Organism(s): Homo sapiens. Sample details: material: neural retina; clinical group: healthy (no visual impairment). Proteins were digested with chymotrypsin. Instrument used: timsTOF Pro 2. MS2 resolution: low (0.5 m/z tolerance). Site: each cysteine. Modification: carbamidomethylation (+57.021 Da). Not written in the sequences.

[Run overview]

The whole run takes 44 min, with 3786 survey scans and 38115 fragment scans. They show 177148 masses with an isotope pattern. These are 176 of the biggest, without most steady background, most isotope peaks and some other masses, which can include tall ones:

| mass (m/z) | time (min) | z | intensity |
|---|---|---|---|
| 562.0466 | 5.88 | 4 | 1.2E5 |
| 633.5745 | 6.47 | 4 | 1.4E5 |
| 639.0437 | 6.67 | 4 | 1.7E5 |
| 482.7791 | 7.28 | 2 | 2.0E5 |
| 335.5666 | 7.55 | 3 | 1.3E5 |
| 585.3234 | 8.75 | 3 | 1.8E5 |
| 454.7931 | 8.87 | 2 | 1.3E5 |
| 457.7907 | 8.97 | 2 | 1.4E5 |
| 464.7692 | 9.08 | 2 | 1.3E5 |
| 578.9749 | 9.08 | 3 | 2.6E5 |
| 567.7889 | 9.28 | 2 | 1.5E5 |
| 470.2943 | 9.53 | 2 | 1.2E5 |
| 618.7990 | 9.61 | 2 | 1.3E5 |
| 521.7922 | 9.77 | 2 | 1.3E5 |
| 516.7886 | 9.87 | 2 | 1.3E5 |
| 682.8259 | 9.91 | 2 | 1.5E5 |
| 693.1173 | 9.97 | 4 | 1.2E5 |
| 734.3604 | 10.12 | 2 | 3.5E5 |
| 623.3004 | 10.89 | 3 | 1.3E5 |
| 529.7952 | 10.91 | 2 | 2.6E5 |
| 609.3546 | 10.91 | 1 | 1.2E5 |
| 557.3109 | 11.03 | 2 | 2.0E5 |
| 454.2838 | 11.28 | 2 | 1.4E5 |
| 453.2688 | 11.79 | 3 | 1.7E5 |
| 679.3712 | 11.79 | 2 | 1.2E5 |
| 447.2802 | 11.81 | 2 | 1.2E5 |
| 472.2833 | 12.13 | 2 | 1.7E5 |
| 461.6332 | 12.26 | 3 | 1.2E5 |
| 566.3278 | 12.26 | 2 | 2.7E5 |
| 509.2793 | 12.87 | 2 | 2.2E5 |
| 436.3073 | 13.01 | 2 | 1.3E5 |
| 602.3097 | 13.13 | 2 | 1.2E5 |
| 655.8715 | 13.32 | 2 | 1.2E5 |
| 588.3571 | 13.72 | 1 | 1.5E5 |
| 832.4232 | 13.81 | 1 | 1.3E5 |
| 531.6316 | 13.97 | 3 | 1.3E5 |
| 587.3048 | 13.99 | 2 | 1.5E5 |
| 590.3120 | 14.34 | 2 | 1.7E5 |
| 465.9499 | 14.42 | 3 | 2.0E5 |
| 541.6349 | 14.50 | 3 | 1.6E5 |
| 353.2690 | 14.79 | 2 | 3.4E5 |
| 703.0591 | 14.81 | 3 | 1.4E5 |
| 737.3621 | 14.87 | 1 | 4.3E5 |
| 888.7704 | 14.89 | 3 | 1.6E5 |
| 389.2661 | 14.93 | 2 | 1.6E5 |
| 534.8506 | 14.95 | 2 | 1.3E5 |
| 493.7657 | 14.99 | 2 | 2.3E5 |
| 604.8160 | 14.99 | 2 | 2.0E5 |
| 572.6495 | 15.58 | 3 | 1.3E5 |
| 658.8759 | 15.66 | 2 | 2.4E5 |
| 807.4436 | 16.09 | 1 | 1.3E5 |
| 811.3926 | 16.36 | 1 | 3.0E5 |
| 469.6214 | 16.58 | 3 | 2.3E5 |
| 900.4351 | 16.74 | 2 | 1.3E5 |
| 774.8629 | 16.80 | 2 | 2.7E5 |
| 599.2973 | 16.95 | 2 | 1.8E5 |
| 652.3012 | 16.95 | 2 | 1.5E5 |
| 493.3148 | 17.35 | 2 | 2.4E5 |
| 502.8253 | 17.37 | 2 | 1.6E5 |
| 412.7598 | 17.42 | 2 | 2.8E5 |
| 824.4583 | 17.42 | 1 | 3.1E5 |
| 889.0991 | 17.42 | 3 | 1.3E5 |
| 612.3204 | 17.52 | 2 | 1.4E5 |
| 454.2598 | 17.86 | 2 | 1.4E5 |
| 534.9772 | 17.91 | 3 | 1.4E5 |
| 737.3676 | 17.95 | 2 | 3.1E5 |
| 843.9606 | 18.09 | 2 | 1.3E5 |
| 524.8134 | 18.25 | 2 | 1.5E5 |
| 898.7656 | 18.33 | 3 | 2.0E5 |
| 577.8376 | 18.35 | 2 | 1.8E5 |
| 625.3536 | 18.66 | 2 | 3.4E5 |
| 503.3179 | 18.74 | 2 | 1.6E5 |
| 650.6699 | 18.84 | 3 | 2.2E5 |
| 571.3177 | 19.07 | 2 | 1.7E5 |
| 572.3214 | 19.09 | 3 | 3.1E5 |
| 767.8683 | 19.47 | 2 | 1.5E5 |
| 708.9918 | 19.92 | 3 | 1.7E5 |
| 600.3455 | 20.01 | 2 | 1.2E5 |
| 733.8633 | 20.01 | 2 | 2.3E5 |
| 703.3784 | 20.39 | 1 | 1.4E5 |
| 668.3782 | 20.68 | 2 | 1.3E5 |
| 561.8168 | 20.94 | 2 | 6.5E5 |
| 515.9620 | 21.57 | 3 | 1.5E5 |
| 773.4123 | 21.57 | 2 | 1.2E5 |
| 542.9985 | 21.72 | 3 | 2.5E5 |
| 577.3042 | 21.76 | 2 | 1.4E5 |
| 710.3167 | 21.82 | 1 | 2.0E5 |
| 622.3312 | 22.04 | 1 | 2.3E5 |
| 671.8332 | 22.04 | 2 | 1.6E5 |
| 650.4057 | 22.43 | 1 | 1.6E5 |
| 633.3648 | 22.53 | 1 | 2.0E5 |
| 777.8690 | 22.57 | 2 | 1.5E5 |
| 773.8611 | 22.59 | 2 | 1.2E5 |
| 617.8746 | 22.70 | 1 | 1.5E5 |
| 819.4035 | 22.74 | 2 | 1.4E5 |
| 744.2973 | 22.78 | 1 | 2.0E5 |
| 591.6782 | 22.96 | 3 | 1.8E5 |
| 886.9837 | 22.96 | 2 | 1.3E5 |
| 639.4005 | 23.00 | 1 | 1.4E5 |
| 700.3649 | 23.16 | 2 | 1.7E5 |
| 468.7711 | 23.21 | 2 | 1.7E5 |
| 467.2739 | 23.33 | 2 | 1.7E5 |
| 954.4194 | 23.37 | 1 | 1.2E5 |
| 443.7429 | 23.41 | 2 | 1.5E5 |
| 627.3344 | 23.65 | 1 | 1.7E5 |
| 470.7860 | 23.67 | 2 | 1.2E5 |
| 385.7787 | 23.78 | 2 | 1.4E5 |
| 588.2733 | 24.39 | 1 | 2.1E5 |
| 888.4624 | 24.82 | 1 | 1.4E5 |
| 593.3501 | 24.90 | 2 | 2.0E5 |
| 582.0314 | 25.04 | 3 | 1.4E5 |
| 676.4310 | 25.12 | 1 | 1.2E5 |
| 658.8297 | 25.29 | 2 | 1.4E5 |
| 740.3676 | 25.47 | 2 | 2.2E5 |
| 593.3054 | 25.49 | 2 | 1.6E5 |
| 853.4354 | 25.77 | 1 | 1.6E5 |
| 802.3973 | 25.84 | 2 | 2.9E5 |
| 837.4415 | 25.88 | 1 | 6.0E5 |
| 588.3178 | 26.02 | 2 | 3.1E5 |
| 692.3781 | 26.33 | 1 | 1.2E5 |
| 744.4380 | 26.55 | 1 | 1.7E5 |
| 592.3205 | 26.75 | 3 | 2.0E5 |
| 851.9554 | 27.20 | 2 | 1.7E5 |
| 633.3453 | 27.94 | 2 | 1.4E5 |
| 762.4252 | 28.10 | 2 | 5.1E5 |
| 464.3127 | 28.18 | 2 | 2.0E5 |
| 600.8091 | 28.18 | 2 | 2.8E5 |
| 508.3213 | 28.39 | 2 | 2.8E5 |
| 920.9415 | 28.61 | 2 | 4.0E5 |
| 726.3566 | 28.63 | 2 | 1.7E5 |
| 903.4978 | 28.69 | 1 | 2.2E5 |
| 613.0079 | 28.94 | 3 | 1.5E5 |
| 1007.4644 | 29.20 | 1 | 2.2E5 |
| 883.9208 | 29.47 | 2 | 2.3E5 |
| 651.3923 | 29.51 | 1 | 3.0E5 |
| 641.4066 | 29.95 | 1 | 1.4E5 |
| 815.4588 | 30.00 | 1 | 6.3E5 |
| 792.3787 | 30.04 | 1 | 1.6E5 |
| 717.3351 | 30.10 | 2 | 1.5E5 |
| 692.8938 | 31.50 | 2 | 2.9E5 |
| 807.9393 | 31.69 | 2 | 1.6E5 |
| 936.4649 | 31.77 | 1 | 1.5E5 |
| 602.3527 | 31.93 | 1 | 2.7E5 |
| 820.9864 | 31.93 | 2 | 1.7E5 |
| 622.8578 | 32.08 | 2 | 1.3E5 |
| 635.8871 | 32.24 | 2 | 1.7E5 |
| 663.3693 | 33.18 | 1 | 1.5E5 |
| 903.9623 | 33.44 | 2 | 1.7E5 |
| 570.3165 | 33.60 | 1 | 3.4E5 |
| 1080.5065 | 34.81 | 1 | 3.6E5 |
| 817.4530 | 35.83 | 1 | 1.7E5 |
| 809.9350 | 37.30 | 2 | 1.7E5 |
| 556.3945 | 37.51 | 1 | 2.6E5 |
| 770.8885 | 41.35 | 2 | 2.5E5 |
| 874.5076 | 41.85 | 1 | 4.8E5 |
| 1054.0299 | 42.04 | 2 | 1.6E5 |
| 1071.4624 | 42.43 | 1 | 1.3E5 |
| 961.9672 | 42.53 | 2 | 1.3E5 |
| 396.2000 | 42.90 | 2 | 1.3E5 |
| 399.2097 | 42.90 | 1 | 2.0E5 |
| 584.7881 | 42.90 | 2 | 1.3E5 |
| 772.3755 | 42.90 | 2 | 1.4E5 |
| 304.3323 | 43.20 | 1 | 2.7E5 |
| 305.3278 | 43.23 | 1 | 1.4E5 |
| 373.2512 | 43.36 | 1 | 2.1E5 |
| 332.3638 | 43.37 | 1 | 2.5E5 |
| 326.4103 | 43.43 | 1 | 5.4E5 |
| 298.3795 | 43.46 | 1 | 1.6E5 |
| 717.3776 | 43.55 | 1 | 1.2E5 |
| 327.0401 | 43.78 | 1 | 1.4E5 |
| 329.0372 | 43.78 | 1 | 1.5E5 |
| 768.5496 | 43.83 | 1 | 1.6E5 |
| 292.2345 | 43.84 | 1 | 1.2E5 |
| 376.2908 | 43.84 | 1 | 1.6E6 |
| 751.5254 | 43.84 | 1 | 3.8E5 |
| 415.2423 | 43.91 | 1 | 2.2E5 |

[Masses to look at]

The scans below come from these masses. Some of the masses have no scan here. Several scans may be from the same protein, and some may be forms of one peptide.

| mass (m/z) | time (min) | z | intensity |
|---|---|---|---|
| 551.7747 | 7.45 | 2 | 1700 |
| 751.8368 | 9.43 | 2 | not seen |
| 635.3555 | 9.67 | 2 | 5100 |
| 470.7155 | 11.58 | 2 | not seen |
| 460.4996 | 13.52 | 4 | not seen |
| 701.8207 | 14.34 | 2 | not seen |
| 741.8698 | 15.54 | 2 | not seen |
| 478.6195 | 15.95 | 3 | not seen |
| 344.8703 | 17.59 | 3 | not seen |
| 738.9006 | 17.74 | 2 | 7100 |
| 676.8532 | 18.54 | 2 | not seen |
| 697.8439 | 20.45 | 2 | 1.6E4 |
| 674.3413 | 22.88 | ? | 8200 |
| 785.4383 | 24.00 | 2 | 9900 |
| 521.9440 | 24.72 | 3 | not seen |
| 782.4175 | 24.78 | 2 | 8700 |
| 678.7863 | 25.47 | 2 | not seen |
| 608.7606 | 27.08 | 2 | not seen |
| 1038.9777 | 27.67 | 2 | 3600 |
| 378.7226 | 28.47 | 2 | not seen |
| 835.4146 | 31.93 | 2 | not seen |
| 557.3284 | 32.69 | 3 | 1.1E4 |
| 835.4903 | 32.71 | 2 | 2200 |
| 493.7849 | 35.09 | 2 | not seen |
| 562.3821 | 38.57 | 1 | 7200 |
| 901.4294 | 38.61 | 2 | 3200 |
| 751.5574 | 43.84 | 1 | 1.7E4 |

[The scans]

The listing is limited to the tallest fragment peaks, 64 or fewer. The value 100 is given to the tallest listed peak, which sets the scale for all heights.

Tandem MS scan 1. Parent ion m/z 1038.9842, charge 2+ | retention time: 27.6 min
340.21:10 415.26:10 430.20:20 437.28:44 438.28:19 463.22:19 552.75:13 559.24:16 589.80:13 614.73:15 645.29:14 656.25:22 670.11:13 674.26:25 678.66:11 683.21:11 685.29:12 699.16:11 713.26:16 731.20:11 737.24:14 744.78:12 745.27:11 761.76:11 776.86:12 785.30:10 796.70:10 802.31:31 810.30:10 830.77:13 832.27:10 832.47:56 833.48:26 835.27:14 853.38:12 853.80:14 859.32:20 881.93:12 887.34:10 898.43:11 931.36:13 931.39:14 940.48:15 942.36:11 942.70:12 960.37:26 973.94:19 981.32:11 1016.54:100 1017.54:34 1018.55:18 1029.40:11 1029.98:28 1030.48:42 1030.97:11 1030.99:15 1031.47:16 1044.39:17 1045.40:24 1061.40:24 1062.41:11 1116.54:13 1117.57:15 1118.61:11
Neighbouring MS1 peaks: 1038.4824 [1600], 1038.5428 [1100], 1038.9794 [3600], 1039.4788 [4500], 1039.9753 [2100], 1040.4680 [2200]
Interpretation: EWNEDGAGTTPSPGLQPAHL, 0.99
Protein: Pigment epithelium-derived factor (SERPINF1, P36955)
Annotated peaks: 340.21 (y3), 430.20 (b3), 437.28 (y4), 559.24 (b4), 656.25 (b5-H2O), 674.26 (b5), 713.26 (b6-H2O), 731.20 (b6), 785.30 (b7-NH3), 802.31 (b7), 832.47 (y8), 833.48 (y8 isotope), 859.32 (b8), 942.36 (b9-H2O), 960.37 (b9), 1016.54 (y10), 1017.54 (y10 isotope), 1030.48 (precursor-H2O 2+), 1044.39 (b10-NH3), 1061.40 (b10), 1062.41 (b10 isotope), 1117.57 (y11), 1118.61 (y11 isotope)

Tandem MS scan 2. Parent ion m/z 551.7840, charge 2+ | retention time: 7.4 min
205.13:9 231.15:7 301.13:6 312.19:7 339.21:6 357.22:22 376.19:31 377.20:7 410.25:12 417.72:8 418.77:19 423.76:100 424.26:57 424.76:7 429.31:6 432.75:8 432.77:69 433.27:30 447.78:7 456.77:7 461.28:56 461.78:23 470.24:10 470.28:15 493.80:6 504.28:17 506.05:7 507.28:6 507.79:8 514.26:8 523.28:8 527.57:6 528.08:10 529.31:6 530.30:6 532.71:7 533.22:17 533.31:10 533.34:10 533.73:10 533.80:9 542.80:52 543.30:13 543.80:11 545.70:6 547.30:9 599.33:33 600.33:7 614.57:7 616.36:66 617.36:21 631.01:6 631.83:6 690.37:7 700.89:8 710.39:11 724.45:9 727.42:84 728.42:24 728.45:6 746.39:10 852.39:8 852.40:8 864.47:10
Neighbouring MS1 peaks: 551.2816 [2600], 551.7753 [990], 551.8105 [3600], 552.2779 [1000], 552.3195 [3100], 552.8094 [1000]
Interpretation: RAELEKHGY, 0.99
Protein: 26S proteasome complex subunit SEM1 (SEM1, P60896)
Annotated peaks: 339.21 (b3-H2O), 357.22 (b3), 376.19 (y3), 377.20 (y3 isotope), 432.77 (b7 2+), 461.28 (b8 2+), 470.28 (b4), 504.28 (y4), 542.80 (precursor-H2O 2+), 599.33 (b5), 600.33 (b5 isotope), 710.39 (b6-NH3), 727.42 (b6), 746.39 (y6), 864.47 (b7)

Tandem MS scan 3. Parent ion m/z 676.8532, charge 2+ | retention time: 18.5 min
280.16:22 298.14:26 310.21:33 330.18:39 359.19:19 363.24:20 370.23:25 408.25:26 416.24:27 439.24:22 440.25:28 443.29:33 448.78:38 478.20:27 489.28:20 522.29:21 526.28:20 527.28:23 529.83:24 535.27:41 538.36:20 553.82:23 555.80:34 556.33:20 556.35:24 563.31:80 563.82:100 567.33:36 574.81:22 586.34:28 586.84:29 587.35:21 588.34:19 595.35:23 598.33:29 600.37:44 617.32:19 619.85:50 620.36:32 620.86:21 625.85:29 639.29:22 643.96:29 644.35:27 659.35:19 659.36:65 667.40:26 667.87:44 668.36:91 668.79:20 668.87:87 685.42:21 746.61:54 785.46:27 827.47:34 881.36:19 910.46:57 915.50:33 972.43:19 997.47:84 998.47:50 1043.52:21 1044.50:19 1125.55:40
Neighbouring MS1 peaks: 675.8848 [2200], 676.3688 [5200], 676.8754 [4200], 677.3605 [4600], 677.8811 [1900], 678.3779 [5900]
Interpretation: NLKSLEAASEKY, 0.99
Protein: Tropomyosin alpha-4 chain (TPM4, P67936)
Annotated peaks: 310.21 (y2), 439.24 (y3), 443.29 (b4), 526.28 (y4), 538.36 (b5-H2O), 556.35 (b5), 563.31 (y10 2+), 619.85 (y11 2+), 667.40 (b6-H2O), 667.87 (precursor-H2O 2+), 668.36 (y6), 685.42 (b6), 827.47 (b8), 910.46 (y8), 997.47 (y9), 998.47 (y9 isotope), 1043.52 (b10), 1125.55 (y10)

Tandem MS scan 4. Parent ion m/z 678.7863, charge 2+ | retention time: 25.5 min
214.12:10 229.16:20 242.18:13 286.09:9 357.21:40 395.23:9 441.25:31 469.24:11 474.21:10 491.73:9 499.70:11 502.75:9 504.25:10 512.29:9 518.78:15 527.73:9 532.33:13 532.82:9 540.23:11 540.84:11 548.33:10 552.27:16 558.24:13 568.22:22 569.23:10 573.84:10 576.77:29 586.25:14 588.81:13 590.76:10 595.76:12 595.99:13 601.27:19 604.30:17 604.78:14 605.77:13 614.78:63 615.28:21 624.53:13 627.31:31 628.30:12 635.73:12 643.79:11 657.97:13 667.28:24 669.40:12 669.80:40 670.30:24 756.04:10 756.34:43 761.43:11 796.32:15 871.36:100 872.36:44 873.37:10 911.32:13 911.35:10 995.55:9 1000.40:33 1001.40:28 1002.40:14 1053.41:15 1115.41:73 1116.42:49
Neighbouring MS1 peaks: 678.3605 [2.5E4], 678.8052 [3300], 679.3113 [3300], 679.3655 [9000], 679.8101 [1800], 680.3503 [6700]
Interpretation: AGLDEDEDAHVW, 0.99
Protein: 26S proteasome complex subunit SEM1 (SEM1, P60896)
Annotated peaks: 214.12 (a3), 242.18 (b3), 357.21 (b4), 441.25 (y3), 512.29 (y4), 558.24 (y9 2+), 601.27 (b6), 614.78 (y10 2+), 627.31 (y5), 628.30 (y5 isotope), 669.80 (precursor-H2O 2+), 756.34 (y6), 871.36 (y7), 872.36 (y7 isotope), 1000.40 (y8), 1053.41 (b10), 1115.41 (y9), 1116.42 (y9 isotope)

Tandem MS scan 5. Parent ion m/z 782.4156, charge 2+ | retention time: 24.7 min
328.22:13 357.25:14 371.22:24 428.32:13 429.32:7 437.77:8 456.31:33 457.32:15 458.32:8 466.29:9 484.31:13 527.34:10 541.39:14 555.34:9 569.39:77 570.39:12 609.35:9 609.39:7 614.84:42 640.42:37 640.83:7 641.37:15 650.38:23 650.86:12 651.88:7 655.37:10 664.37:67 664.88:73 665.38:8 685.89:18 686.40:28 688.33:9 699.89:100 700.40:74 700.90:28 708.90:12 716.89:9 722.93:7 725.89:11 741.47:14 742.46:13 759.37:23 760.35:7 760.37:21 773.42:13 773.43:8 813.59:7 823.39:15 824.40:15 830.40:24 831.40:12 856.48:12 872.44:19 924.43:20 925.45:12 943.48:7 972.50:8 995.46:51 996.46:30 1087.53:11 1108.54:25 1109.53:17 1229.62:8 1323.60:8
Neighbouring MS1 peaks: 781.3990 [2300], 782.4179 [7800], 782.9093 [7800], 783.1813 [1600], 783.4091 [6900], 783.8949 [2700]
Interpretation: LKDVIATDKEDVAF, 0.99
Protein: Malate dehydrogenase, cytoplasmic (MDH1, P40925)
Annotated peaks: 357.25 (b3), 371.22 (b7 2+), 428.32 (a4), 456.31 (b4), 541.39 (a5), 569.39 (b5), 570.39 (b5 isotope), 614.84 (b11 2+), 640.42 (b6), 664.37 (b12 2+), 699.89 (b13 2+), 725.89 (y13 2+), 741.47 (b7), 773.42 (precursor-H2O 2+), 823.39 (y7), 856.48 (b8), 924.43 (y8), 925.45 (y8 isotope), 995.46 (y9), 996.46 (y9 isotope), 1108.54 (y10), 1109.53 (y10 isotope)

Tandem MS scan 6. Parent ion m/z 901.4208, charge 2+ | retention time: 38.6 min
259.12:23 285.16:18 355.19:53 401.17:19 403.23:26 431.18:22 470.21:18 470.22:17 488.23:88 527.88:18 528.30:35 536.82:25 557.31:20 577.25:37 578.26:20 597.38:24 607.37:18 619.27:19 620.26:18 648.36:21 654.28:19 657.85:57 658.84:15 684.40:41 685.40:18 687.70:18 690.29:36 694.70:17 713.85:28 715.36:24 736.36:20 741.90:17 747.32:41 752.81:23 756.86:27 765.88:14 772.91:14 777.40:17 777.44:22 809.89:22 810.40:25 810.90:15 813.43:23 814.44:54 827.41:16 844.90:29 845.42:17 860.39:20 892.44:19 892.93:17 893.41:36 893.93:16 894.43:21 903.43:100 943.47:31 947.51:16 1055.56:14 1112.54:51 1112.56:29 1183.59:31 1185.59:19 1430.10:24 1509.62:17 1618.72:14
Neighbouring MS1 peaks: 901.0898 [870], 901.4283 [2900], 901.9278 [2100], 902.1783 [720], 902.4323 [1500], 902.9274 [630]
Interpretation: [Acetyl]-AASTDMAGLEESFRKF, 0.99
Protein: Tubulin polymerization-promoting protein family member 3 (TPPP3, Q9BW30)
Annotated peaks: 355.19 (b4-H2O), 470.21 (b5-H2O), 488.23 (b5), 528.30 (y8 2+), 597.38 (y4), 619.27 (b6), 657.85 (y11 2+), 684.40 (y5), 685.40 (y5 isotope), 690.29 (b7), 715.36 (y12 2+), 747.32 (b8), 765.88 (y13 2+), 813.43 (y6), 844.90 (y15 2+), 860.39 (b9), 892.44 (precursor-H2O 2+), 1055.56 (y8), 1112.54 (y9), 1183.59 (y10), 1618.72 (b15-H2O)

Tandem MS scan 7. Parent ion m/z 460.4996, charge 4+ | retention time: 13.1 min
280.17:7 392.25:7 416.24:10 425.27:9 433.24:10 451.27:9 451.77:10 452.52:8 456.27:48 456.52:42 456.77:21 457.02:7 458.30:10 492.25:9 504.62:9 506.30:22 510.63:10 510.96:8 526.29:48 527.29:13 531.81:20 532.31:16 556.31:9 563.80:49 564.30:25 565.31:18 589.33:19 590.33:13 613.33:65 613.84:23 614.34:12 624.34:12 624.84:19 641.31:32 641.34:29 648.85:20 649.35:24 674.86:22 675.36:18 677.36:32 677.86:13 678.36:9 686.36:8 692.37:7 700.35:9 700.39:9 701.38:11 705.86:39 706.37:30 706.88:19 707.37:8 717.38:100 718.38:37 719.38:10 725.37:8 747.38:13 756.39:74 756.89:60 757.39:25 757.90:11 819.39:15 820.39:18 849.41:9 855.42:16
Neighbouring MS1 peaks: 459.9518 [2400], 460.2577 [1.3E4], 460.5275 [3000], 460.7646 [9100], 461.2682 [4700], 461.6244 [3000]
Interpretation: KAKTGGAVDRLTDTSRY, 0.99
Protein: Tubulin polymerization-promoting protein family member 3 (TPPP3, Q9BW30)
Annotated peaks: 425.27 (y3), 456.27 (precursor-H2O 4+), 506.30 (y8 2+), 526.29 (y4), 527.29 (y4 isotope), 563.80 (y9 2+), 613.33 (y10 2+), 641.31 (y5), 677.36 (y12 2+), 705.86 (y13 2+), 725.37 (y6-NH3), 756.39 (y14 2+), 820.39 (y15 2+ or b16-H2O 2+), 855.42 (y7)

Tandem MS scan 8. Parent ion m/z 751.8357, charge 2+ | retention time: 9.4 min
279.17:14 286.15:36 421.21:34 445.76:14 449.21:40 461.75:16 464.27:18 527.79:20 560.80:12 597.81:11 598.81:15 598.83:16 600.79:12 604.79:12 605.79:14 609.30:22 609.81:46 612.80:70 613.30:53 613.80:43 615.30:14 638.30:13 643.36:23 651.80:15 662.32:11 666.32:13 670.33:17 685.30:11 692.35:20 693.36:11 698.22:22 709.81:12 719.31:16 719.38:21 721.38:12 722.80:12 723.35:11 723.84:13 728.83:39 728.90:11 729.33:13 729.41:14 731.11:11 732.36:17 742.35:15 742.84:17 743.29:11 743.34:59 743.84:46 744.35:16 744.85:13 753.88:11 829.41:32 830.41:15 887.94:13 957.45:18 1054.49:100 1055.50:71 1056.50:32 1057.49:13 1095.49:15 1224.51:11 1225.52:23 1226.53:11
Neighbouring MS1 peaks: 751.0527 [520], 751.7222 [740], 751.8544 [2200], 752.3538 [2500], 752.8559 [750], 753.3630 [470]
Interpretation: GNNYPQHRQEPY, 0.90
Protein: RNA guanine-N7 methyltransferase activating subunit (RAMAC, Q9BTL3) (or a close relative)
Annotated peaks: 279.17 (y2), 286.15 (b3), 421.21 (a4), 449.21 (b4), 527.79 (y8 2+), 609.30 (y9 2+), 612.80 (b10 2+), 666.32 (y10 2+), 692.35 (y5), 693.36 (y5 isotope), 723.35 (y11 2+), 742.84 (precursor-H2O 2+), 829.41 (y6), 830.41 (y6 isotope), 957.45 (y7), 1054.49 (y8), 1055.50 (y8 isotope), 1095.49 (b9), 1224.51 (b10)

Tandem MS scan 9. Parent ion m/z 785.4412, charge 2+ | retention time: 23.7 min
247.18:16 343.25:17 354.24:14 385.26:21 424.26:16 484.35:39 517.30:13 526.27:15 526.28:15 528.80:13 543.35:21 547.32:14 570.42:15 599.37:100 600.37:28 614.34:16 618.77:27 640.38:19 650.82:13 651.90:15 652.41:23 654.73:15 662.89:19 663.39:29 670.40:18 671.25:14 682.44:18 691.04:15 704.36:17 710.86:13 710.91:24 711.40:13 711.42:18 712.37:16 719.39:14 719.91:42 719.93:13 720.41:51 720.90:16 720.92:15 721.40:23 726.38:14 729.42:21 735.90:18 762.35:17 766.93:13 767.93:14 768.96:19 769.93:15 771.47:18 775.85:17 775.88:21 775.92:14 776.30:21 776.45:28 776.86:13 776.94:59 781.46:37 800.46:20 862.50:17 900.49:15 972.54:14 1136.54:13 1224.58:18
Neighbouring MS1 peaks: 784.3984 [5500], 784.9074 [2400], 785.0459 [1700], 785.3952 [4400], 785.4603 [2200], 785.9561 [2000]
Interpretation: KELLDTVTAPQKNL, 0.99
Protein: Pigment epithelium-derived factor (SERPINF1, P36955)
Annotated peaks: 343.25 (a3), 354.24 (b3-NH3), 484.35 (b4), 599.37 (y5 or b5), 652.41 (y6-H2O), 670.40 (y6), 682.44 (b6-H2O), 719.91 (b13 2+), 771.47 (y7), 776.45 (precursor-H2O 2+), 781.46 (b7-H2O), 900.49 (b8)

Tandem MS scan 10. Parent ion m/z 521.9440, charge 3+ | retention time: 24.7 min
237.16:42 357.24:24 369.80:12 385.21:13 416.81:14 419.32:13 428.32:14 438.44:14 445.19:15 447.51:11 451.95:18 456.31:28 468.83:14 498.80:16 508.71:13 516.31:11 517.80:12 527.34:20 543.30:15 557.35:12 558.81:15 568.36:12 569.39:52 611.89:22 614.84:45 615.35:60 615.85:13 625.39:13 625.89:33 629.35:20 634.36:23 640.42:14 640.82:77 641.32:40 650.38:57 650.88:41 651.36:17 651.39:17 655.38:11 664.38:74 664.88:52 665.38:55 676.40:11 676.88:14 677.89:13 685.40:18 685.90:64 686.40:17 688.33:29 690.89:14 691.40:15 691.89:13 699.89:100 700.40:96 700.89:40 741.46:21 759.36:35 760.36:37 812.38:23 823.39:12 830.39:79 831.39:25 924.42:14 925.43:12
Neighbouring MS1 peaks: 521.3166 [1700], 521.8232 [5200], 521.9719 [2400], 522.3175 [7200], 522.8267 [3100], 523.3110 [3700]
Same neutral mass as scan 5, at another charge and at about the same time. The peaks in common include that scan's b5, b6, b7, b11 2+, b12 2+, b13 2+, y7 and y8.
Interpretation: LKDVIATDKEDVAF, 0.99
Protein: Malate dehydrogenase, cytoplasmic (MDH1, P40925)
Annotated peaks: 237.16 (y2), 357.24 (b3), 428.32 (a4), 456.31 (b4), 516.31 (precursor-H2O 3+), 557.35 (b10 2+), 569.39 (b5), 614.84 (b11 2+), 640.42 (b6), 655.38 (b12-H2O 2+), 664.38 (b12 2+), 699.89 (b13 2+), 741.46 (b7), 823.39 (y7), 924.42 (y8)

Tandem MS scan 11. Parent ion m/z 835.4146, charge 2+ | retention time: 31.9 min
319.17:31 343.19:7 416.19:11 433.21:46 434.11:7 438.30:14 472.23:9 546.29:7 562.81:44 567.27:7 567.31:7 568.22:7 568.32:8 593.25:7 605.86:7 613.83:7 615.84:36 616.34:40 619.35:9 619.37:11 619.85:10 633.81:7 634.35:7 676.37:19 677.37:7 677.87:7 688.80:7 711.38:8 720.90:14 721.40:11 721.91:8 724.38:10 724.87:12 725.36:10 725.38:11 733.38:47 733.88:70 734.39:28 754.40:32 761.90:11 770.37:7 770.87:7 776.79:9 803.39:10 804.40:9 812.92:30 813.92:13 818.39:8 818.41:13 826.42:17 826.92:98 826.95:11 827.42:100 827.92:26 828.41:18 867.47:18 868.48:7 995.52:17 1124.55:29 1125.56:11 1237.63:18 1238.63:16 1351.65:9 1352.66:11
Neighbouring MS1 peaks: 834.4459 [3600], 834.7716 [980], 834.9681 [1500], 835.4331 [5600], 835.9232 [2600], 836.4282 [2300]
Interpretation: TGNPRLDLQEINNW, 0.99
Protein: Pigment epithelium-derived factor (SERPINF1, P36955)
Annotated peaks: 319.17 (y2), 416.19 (y3-NH3), 433.21 (y3), 434.11 (y3 isotope), 546.29 (y4), 562.81 (b10 2+), 619.37 (b11 2+), 676.37 (b12 2+), 733.38 (b13 2+), 754.40 (b7), 803.39 (y6), 826.42 (precursor-H2O 2+), 867.47 (b8), 868.48 (b8 isotope), 995.52 (b9), 1124.55 (b10), 1125.56 (b10 isotope), 1237.63 (b11), 1238.63 (b11 isotope), 1351.65 (b12)

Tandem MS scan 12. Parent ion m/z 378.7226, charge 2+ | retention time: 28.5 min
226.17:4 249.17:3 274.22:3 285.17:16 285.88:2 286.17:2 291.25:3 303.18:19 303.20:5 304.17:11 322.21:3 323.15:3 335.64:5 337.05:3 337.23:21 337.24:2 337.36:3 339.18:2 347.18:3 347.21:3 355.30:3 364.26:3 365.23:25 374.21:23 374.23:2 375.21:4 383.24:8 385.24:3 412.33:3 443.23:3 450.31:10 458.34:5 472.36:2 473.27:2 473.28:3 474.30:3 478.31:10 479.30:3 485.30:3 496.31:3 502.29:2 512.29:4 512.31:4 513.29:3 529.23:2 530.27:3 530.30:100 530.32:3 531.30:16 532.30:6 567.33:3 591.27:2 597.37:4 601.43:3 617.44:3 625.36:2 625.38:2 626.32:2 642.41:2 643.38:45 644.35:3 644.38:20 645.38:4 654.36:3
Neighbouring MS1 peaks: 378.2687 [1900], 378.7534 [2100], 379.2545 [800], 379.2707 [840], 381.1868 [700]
Interpretation: LLGVAHF, 0.98
Protein: Pigment epithelium-derived factor (SERPINF1, P36955)
Annotated peaks: 285.17 (y2-H2O), 303.18 (y2), 365.23 (b4-H2O), 374.21 (y3), 383.24 (b4), 473.28 (y4), 530.30 (y5), 643.38 (y6), 644.35 (y6 isotope)

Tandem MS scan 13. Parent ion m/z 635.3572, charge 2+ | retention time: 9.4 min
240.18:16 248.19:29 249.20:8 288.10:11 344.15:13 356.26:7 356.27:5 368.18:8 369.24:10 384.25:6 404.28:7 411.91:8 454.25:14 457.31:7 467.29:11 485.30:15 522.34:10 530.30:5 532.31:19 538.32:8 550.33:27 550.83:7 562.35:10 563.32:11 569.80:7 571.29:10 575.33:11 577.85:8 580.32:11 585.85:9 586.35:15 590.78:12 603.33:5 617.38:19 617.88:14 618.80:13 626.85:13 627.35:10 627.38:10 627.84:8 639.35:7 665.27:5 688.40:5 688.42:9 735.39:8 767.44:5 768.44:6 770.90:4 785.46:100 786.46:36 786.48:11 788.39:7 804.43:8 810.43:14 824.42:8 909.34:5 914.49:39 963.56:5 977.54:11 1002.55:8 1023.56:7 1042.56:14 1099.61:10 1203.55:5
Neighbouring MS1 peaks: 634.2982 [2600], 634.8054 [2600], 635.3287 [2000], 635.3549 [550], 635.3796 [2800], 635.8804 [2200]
Interpretation: VAGKEPANVGVTK, 0.99
Protein: Tubulin polymerization-promoting protein family member 3 (TPPP3, Q9BW30)
Annotated peaks: 248.19 (y2), 356.26 (b4), 404.28 (y4), 457.31 (a5), 467.29 (b5-H2O), 485.30 (b5), 550.33 (y11 2+), 562.35 (b12 2+), 585.85 (y12 2+), 617.38 (y6), 688.42 (y7), 768.44 (y8-NH3), 785.46 (y8), 786.46 (y8 isotope), 914.49 (y9), 1042.56 (y10), 1099.61 (y11)

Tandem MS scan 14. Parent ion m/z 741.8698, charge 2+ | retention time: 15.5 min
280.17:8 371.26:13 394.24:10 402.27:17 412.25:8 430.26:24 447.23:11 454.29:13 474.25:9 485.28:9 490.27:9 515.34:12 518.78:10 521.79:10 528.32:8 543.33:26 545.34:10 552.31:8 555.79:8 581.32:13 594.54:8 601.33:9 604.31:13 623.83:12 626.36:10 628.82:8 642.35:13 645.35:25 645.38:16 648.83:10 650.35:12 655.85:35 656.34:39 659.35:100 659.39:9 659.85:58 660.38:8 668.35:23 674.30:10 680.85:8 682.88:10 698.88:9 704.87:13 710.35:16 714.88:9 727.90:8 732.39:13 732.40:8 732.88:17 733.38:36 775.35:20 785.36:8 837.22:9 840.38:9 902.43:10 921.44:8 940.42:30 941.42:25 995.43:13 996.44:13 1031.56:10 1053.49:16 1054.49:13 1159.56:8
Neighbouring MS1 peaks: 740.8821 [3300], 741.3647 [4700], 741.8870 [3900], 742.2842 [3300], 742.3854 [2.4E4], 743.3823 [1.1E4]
Interpretation: TAKELTEEKESAF, 0.99
Protein: Malate dehydrogenase, cytoplasmic (MDH1, P40925)
Annotated peaks: 402.27 (a4), 412.25 (b4-H2O), 430.26 (b4), 515.34 (a5), 543.33 (b5), 581.32 (y5), 626.36 (b6-H2O), 655.85 (y11 2+), 659.35 (b12 2+), 710.35 (y6), 732.88 (precursor-H2O 2+), 902.43 (b8), 940.42 (y8), 1053.49 (y9), 1054.49 (y9 isotope), 1159.56 (b10)

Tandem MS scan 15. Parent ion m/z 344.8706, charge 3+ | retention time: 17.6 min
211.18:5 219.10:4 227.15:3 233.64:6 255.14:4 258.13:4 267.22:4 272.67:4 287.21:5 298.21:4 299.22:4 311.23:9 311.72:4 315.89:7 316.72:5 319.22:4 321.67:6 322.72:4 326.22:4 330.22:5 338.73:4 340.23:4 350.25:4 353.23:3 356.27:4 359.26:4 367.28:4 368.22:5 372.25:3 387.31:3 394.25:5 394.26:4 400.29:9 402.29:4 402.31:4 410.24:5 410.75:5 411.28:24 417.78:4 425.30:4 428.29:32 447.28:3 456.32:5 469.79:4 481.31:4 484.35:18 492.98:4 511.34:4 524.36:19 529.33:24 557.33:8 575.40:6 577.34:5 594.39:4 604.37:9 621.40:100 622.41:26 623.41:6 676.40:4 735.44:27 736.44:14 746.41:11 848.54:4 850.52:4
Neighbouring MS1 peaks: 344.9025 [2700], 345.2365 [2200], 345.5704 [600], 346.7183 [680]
Interpretation: SPLNPIRVH, 0.99
Protein: Heterogeneous nuclear ribonucleoprotein H3 (HNRNPH3, P31942)
Annotated peaks: 298.21 (b3), 311.23 (y5 2+), 368.22 (y6 2+), 411.28 (y3), 524.36 (y4), 604.37 (b6-H2O or y5-NH3), 621.40 (y5), 735.44 (y6), 736.44 (y6 isotope), 848.54 (y7)

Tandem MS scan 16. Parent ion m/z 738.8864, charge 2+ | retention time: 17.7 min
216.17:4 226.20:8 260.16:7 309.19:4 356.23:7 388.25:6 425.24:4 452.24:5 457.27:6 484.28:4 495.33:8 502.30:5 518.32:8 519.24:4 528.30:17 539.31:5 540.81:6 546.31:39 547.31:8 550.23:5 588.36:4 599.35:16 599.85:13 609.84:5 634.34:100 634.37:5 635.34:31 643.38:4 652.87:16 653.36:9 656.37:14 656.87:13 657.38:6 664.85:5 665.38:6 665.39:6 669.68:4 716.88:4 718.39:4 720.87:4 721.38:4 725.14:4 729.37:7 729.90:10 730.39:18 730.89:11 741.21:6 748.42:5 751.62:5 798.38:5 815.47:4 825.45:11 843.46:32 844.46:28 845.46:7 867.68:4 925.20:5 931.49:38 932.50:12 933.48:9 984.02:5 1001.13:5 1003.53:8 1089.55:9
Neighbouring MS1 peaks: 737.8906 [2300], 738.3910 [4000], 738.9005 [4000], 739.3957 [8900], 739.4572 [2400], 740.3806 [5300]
Interpretation: TASKSAPSIPKENF, 0.99
Protein: Malate dehydrogenase, cytoplasmic (MDH1, P40925)
Annotated peaks: 260.16 (b3), 388.25 (b4), 457.27 (b5-H2O), 518.32 (a6), 528.30 (b6-H2O), 546.31 (b6), 547.31 (b6 isotope), 599.35 (b12 2+), 634.34 (y5), 643.38 (b7), 652.87 (y12 2+), 656.37 (b13 2+), 729.37 (y6-H2O), 729.90 (precursor-H2O 2+), 815.47 (a9), 825.45 (b9-H2O), 843.46 (b9), 931.49 (y8), 932.50 (y8 isotope), 1089.55 (y10)

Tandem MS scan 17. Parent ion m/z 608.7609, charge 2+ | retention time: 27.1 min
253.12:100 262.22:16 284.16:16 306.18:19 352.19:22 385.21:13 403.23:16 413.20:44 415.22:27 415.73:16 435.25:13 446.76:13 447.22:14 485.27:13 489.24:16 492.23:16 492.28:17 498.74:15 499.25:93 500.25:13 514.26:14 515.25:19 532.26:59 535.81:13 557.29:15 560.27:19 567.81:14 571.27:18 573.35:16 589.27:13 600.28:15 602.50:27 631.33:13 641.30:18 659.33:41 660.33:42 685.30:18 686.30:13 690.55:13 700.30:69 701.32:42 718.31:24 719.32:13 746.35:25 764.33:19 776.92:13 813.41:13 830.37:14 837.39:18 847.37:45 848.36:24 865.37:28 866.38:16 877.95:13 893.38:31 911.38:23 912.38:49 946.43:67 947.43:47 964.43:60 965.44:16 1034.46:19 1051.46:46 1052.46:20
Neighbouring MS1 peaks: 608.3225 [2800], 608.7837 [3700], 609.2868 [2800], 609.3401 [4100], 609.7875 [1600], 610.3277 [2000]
Interpretation: FGTPEGEFVSM[Oxidation], 0.99
Protein: Malate dehydrogenase, cytoplasmic (MDH1, P40925)
Annotated peaks: 253.12 (y2), 306.18 (b3), 352.19 (y3), 385.21 (b4-H2O), 403.23 (b4), 499.25 (y4), 500.25 (y4 isotope), 514.26 (b5-H2O), 532.26 (b5), 571.27 (b6-H2O), 589.27 (b6), 685.30 (y6), 700.30 (b7-H2O), 718.31 (b7), 719.32 (b7 isotope), 847.37 (b8-H2O), 848.36 (b8-H2O isotope), 865.37 (b8), 866.38 (b8 isotope), 911.38 (y8), 946.43 (b9-H2O), 947.43 (b9-H2O isotope), 964.43 (b9), 965.44 (b9 isotope), 1051.46 (b10), 1052.46 (b10 isotope)

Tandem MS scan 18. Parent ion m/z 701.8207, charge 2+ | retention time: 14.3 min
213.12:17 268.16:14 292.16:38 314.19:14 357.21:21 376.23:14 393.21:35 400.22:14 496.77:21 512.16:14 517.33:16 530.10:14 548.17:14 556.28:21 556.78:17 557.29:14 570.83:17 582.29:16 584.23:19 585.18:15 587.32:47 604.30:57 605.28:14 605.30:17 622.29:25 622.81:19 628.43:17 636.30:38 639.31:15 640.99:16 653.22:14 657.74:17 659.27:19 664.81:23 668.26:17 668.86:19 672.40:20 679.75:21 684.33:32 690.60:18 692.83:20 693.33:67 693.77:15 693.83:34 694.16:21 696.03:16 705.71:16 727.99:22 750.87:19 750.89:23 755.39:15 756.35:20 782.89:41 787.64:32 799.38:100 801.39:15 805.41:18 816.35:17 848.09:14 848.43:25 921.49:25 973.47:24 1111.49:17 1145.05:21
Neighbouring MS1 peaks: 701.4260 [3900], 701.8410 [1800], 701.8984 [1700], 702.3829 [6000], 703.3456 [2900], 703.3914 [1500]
Interpretation: TGSRANPDPNTCL, 0.99
Protein: Transformer-2 protein homolog alpha (TRA2A, Q13595)
Annotated peaks: 292.16 (y2), 393.21 (y3), 587.32 (b6), 604.30 (y5), 605.28 (y5 isotope), 622.81 (y11 2+), 636.30 (b12 2+), 684.33 (b7), 692.83 (precursor-H2O 2+), 799.38 (b8), 816.35 (y7), 1111.49 (b11)

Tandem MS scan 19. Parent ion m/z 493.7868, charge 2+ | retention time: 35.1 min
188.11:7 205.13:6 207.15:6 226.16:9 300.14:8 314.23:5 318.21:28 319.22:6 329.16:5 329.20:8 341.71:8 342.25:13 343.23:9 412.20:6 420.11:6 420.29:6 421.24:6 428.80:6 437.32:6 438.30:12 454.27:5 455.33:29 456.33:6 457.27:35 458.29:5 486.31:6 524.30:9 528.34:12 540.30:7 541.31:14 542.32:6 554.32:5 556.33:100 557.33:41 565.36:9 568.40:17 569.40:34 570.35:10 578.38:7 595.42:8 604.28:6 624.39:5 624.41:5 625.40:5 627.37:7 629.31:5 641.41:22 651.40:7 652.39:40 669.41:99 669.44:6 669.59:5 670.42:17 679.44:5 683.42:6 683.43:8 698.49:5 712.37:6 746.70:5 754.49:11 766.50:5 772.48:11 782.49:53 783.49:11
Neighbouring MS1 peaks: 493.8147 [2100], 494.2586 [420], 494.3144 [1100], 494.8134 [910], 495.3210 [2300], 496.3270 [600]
Interpretation: DVKNVIIW, 0.98
Protein: Malate dehydrogenase, cytoplasmic (MDH1, P40925)
Annotated peaks: 205.13 (y1), 318.21 (y2), 343.23 (b3), 457.27 (b4), 458.29 (b4 isotope), 528.34 (a5), 556.33 (b5), 557.33 (b5 isotope), 627.37 (y5-NH3), 641.41 (a6), 651.40 (b6-H2O), 652.39 (b6-NH3), 669.41 (b6), 754.49 (a7 or y6-H2O), 772.48 (y6), 782.49 (b7), 783.49 (b7 isotope)

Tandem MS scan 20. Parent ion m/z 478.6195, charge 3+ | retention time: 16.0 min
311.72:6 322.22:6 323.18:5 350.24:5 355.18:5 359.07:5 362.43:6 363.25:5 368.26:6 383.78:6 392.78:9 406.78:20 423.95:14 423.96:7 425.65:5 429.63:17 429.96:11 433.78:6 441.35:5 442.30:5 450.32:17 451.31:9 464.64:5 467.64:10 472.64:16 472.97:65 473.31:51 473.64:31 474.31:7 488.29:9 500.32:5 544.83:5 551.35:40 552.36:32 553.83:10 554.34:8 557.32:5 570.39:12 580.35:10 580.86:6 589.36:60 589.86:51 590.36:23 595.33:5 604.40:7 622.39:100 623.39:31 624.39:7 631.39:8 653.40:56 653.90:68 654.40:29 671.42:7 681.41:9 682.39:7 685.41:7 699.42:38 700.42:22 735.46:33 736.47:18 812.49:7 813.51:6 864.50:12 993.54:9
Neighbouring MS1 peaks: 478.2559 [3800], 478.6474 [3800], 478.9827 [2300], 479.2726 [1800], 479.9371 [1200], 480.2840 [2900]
Interpretation: KKALEELATKRF, 0.99
Protein: Tubulin polymerization-promoting protein family member 3 (TPPP3, Q9BW30)
Annotated peaks: 311.72 (y5 2+), 322.22 (y2), 350.24 (b6 2+), 368.26 (y6 2+), 406.78 (b7 2+), 423.95 (y7-H2O 2+ or b11 3+), 441.35 (b4), 450.32 (y3), 472.97 (precursor-H2O 3+), 488.29 (y8-H2O 2+), 551.35 (y4), 553.83 (y9 2+), 570.39 (b5), 580.35 (y10-H2O 2+), 589.36 (y10 2+), 604.40 (y5-H2O), 622.39 (y5), 623.39 (y5 isotope), 653.40 (y11 2+), 681.41 (b6-H2O), 699.42 (b6), 700.42 (b6 isotope), 735.46 (y6), 736.47 (y6 isotope), 812.49 (b7), 864.50 (y7), 993.54 (y8)

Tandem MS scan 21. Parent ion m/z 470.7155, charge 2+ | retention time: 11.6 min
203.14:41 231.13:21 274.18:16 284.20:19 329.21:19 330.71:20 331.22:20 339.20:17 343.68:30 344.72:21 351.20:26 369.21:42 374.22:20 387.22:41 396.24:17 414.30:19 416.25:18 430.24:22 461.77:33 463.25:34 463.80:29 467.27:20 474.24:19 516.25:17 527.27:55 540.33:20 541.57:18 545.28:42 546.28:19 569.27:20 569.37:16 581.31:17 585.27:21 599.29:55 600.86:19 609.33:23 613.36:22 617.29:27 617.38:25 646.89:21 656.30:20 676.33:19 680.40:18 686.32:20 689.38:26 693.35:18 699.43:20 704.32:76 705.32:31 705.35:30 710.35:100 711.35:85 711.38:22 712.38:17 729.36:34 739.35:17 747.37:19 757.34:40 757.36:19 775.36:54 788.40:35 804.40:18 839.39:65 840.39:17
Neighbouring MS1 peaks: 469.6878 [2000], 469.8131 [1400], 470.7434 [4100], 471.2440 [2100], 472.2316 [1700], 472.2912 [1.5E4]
Relative to scan 14, this peptide measures about 542.31 Da lighter. Recurring here: that scan's y5 and y6. Shifted by that mass: scan 14's b10 to 617.29 (b5 here).
Interpretation: TEEKESAF, 0.99
Protein: Malate dehydrogenase, cytoplasmic (MDH1, P40925)
Annotated peaks: 203.14 (a2), 231.13 (b2), 461.77 (precursor-H2O 2+), 581.31 (y5), 599.29 (b5-H2O), 617.29 (b5), 686.32 (b6-H2O), 693.35 (y6-NH3), 704.32 (b6), 705.32 (b6 isotope), 710.35 (y6), 757.34 (b7-H2O), 775.36 (b7), 839.39 (y7), 840.39 (y7 isotope)

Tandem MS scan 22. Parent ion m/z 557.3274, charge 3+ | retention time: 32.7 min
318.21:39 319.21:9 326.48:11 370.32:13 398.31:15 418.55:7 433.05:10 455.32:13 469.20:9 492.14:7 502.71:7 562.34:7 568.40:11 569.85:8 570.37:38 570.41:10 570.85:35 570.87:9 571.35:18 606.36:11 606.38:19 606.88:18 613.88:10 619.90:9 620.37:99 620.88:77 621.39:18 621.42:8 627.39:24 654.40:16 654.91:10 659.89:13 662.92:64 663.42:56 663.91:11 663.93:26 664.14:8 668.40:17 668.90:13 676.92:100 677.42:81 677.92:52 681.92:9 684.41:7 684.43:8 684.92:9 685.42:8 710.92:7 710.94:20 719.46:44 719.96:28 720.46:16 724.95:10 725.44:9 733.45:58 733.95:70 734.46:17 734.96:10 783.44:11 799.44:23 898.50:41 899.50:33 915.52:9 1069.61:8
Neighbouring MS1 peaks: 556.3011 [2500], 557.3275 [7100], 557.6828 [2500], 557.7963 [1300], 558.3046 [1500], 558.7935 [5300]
Interpretation: KLGVTANDVKNVIIW, 0.99
Protein: Malate dehydrogenase, cytoplasmic (MDH1, P40925)
Annotated peaks: 318.21 (y2), 370.32 (a4), 398.31 (b4), 570.37 (b6), 570.85 (b11 2+), 620.37 (b12 2+), 627.39 (y5-NH3), 676.92 (b13 2+), 684.43 (b7), 733.45 (b14 2+), 799.44 (b8), 898.50 (b9)

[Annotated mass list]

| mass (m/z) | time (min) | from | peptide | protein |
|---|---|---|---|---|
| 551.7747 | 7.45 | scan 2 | RAELEKHGY | SEM1 |
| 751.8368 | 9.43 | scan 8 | GNNYPQHRQEPY | RAMAC (or a close relative) |
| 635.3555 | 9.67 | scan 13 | VAGKEPANVGVTK | TPPP3 |
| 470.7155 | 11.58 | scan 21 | TEEKESAF | MDH1 |
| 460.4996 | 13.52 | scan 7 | KAKTGGAVDRLTDTSRY | TPPP3 |
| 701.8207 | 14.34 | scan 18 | TGSRANPDPNTCL | TRA2A |
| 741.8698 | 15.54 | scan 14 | TAKELTEEKESAF | MDH1 |
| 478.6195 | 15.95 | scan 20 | KKALEELATKRF | TPPP3 |
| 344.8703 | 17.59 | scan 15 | SPLNPIRVH | HNRNPH3 |
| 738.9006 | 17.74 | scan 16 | TASKSAPSIPKENF | MDH1 |
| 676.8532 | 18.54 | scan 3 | NLKSLEAASEKY | TPM4 |
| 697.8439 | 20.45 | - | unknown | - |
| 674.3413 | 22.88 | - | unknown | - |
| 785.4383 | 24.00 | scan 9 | KELLDTVTAPQKNL | SERPINF1 |
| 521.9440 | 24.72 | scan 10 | LKDVIATDKEDVAF | MDH1 |
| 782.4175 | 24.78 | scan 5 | LKDVIATDKEDVAF | MDH1 |
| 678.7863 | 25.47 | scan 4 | AGLDEDEDAHVW | SEM1 |
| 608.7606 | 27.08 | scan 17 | FGTPEGEFVSM[Oxidation] | MDH1 |
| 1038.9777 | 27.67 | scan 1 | EWNEDGAGTTPSPGLQPAHL | SERPINF1 |
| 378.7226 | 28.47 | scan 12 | LLGVAHF | SERPINF1 |
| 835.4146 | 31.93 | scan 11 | TGNPRLDLQEINNW | SERPINF1 |
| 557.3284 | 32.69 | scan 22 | KLGVTANDVKNVIIW | MDH1 |
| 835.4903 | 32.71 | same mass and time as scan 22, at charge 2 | KLGVTANDVKNVIIW | MDH1 |
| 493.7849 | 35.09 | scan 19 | DVKNVIIW | MDH1 |
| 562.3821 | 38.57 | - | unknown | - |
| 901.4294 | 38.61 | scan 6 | [Acetyl]-AASTDMAGLEESFRKF | TPPP3 |
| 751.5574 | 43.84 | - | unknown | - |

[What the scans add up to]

- Scans 1, 9, 11 and 12: 4 peptides of Pigment epithelium-derived factor (SERPINF1, P36955). These scans cover residues 123-136, 170-183, 207-213 and 363-382 of its 418 residues.
- Scans 2 and 4: 2 peptides of 26S proteasome complex subunit SEM1 (SEM1, P60896). These scans cover residues 28-39 and 57-65 of its 70 residues.
- Scans 5, 10, 14, 16, 17, 19, 21 and 22: 7 peptides of Malate dehydrogenase, cytoplasmic (MDH1, P40925). These scans cover residues 65-78, 139-152, 170-184, 259-269 and 316-328 of its 334 residues.
- Scans 6, 7, 13 and 20: 4 peptides of Tubulin polymerization-promoting protein family member 3 (TPPP3, Q9BW30). These scans cover residues 2-17, 76-87 and 103-131 of its 176 residues.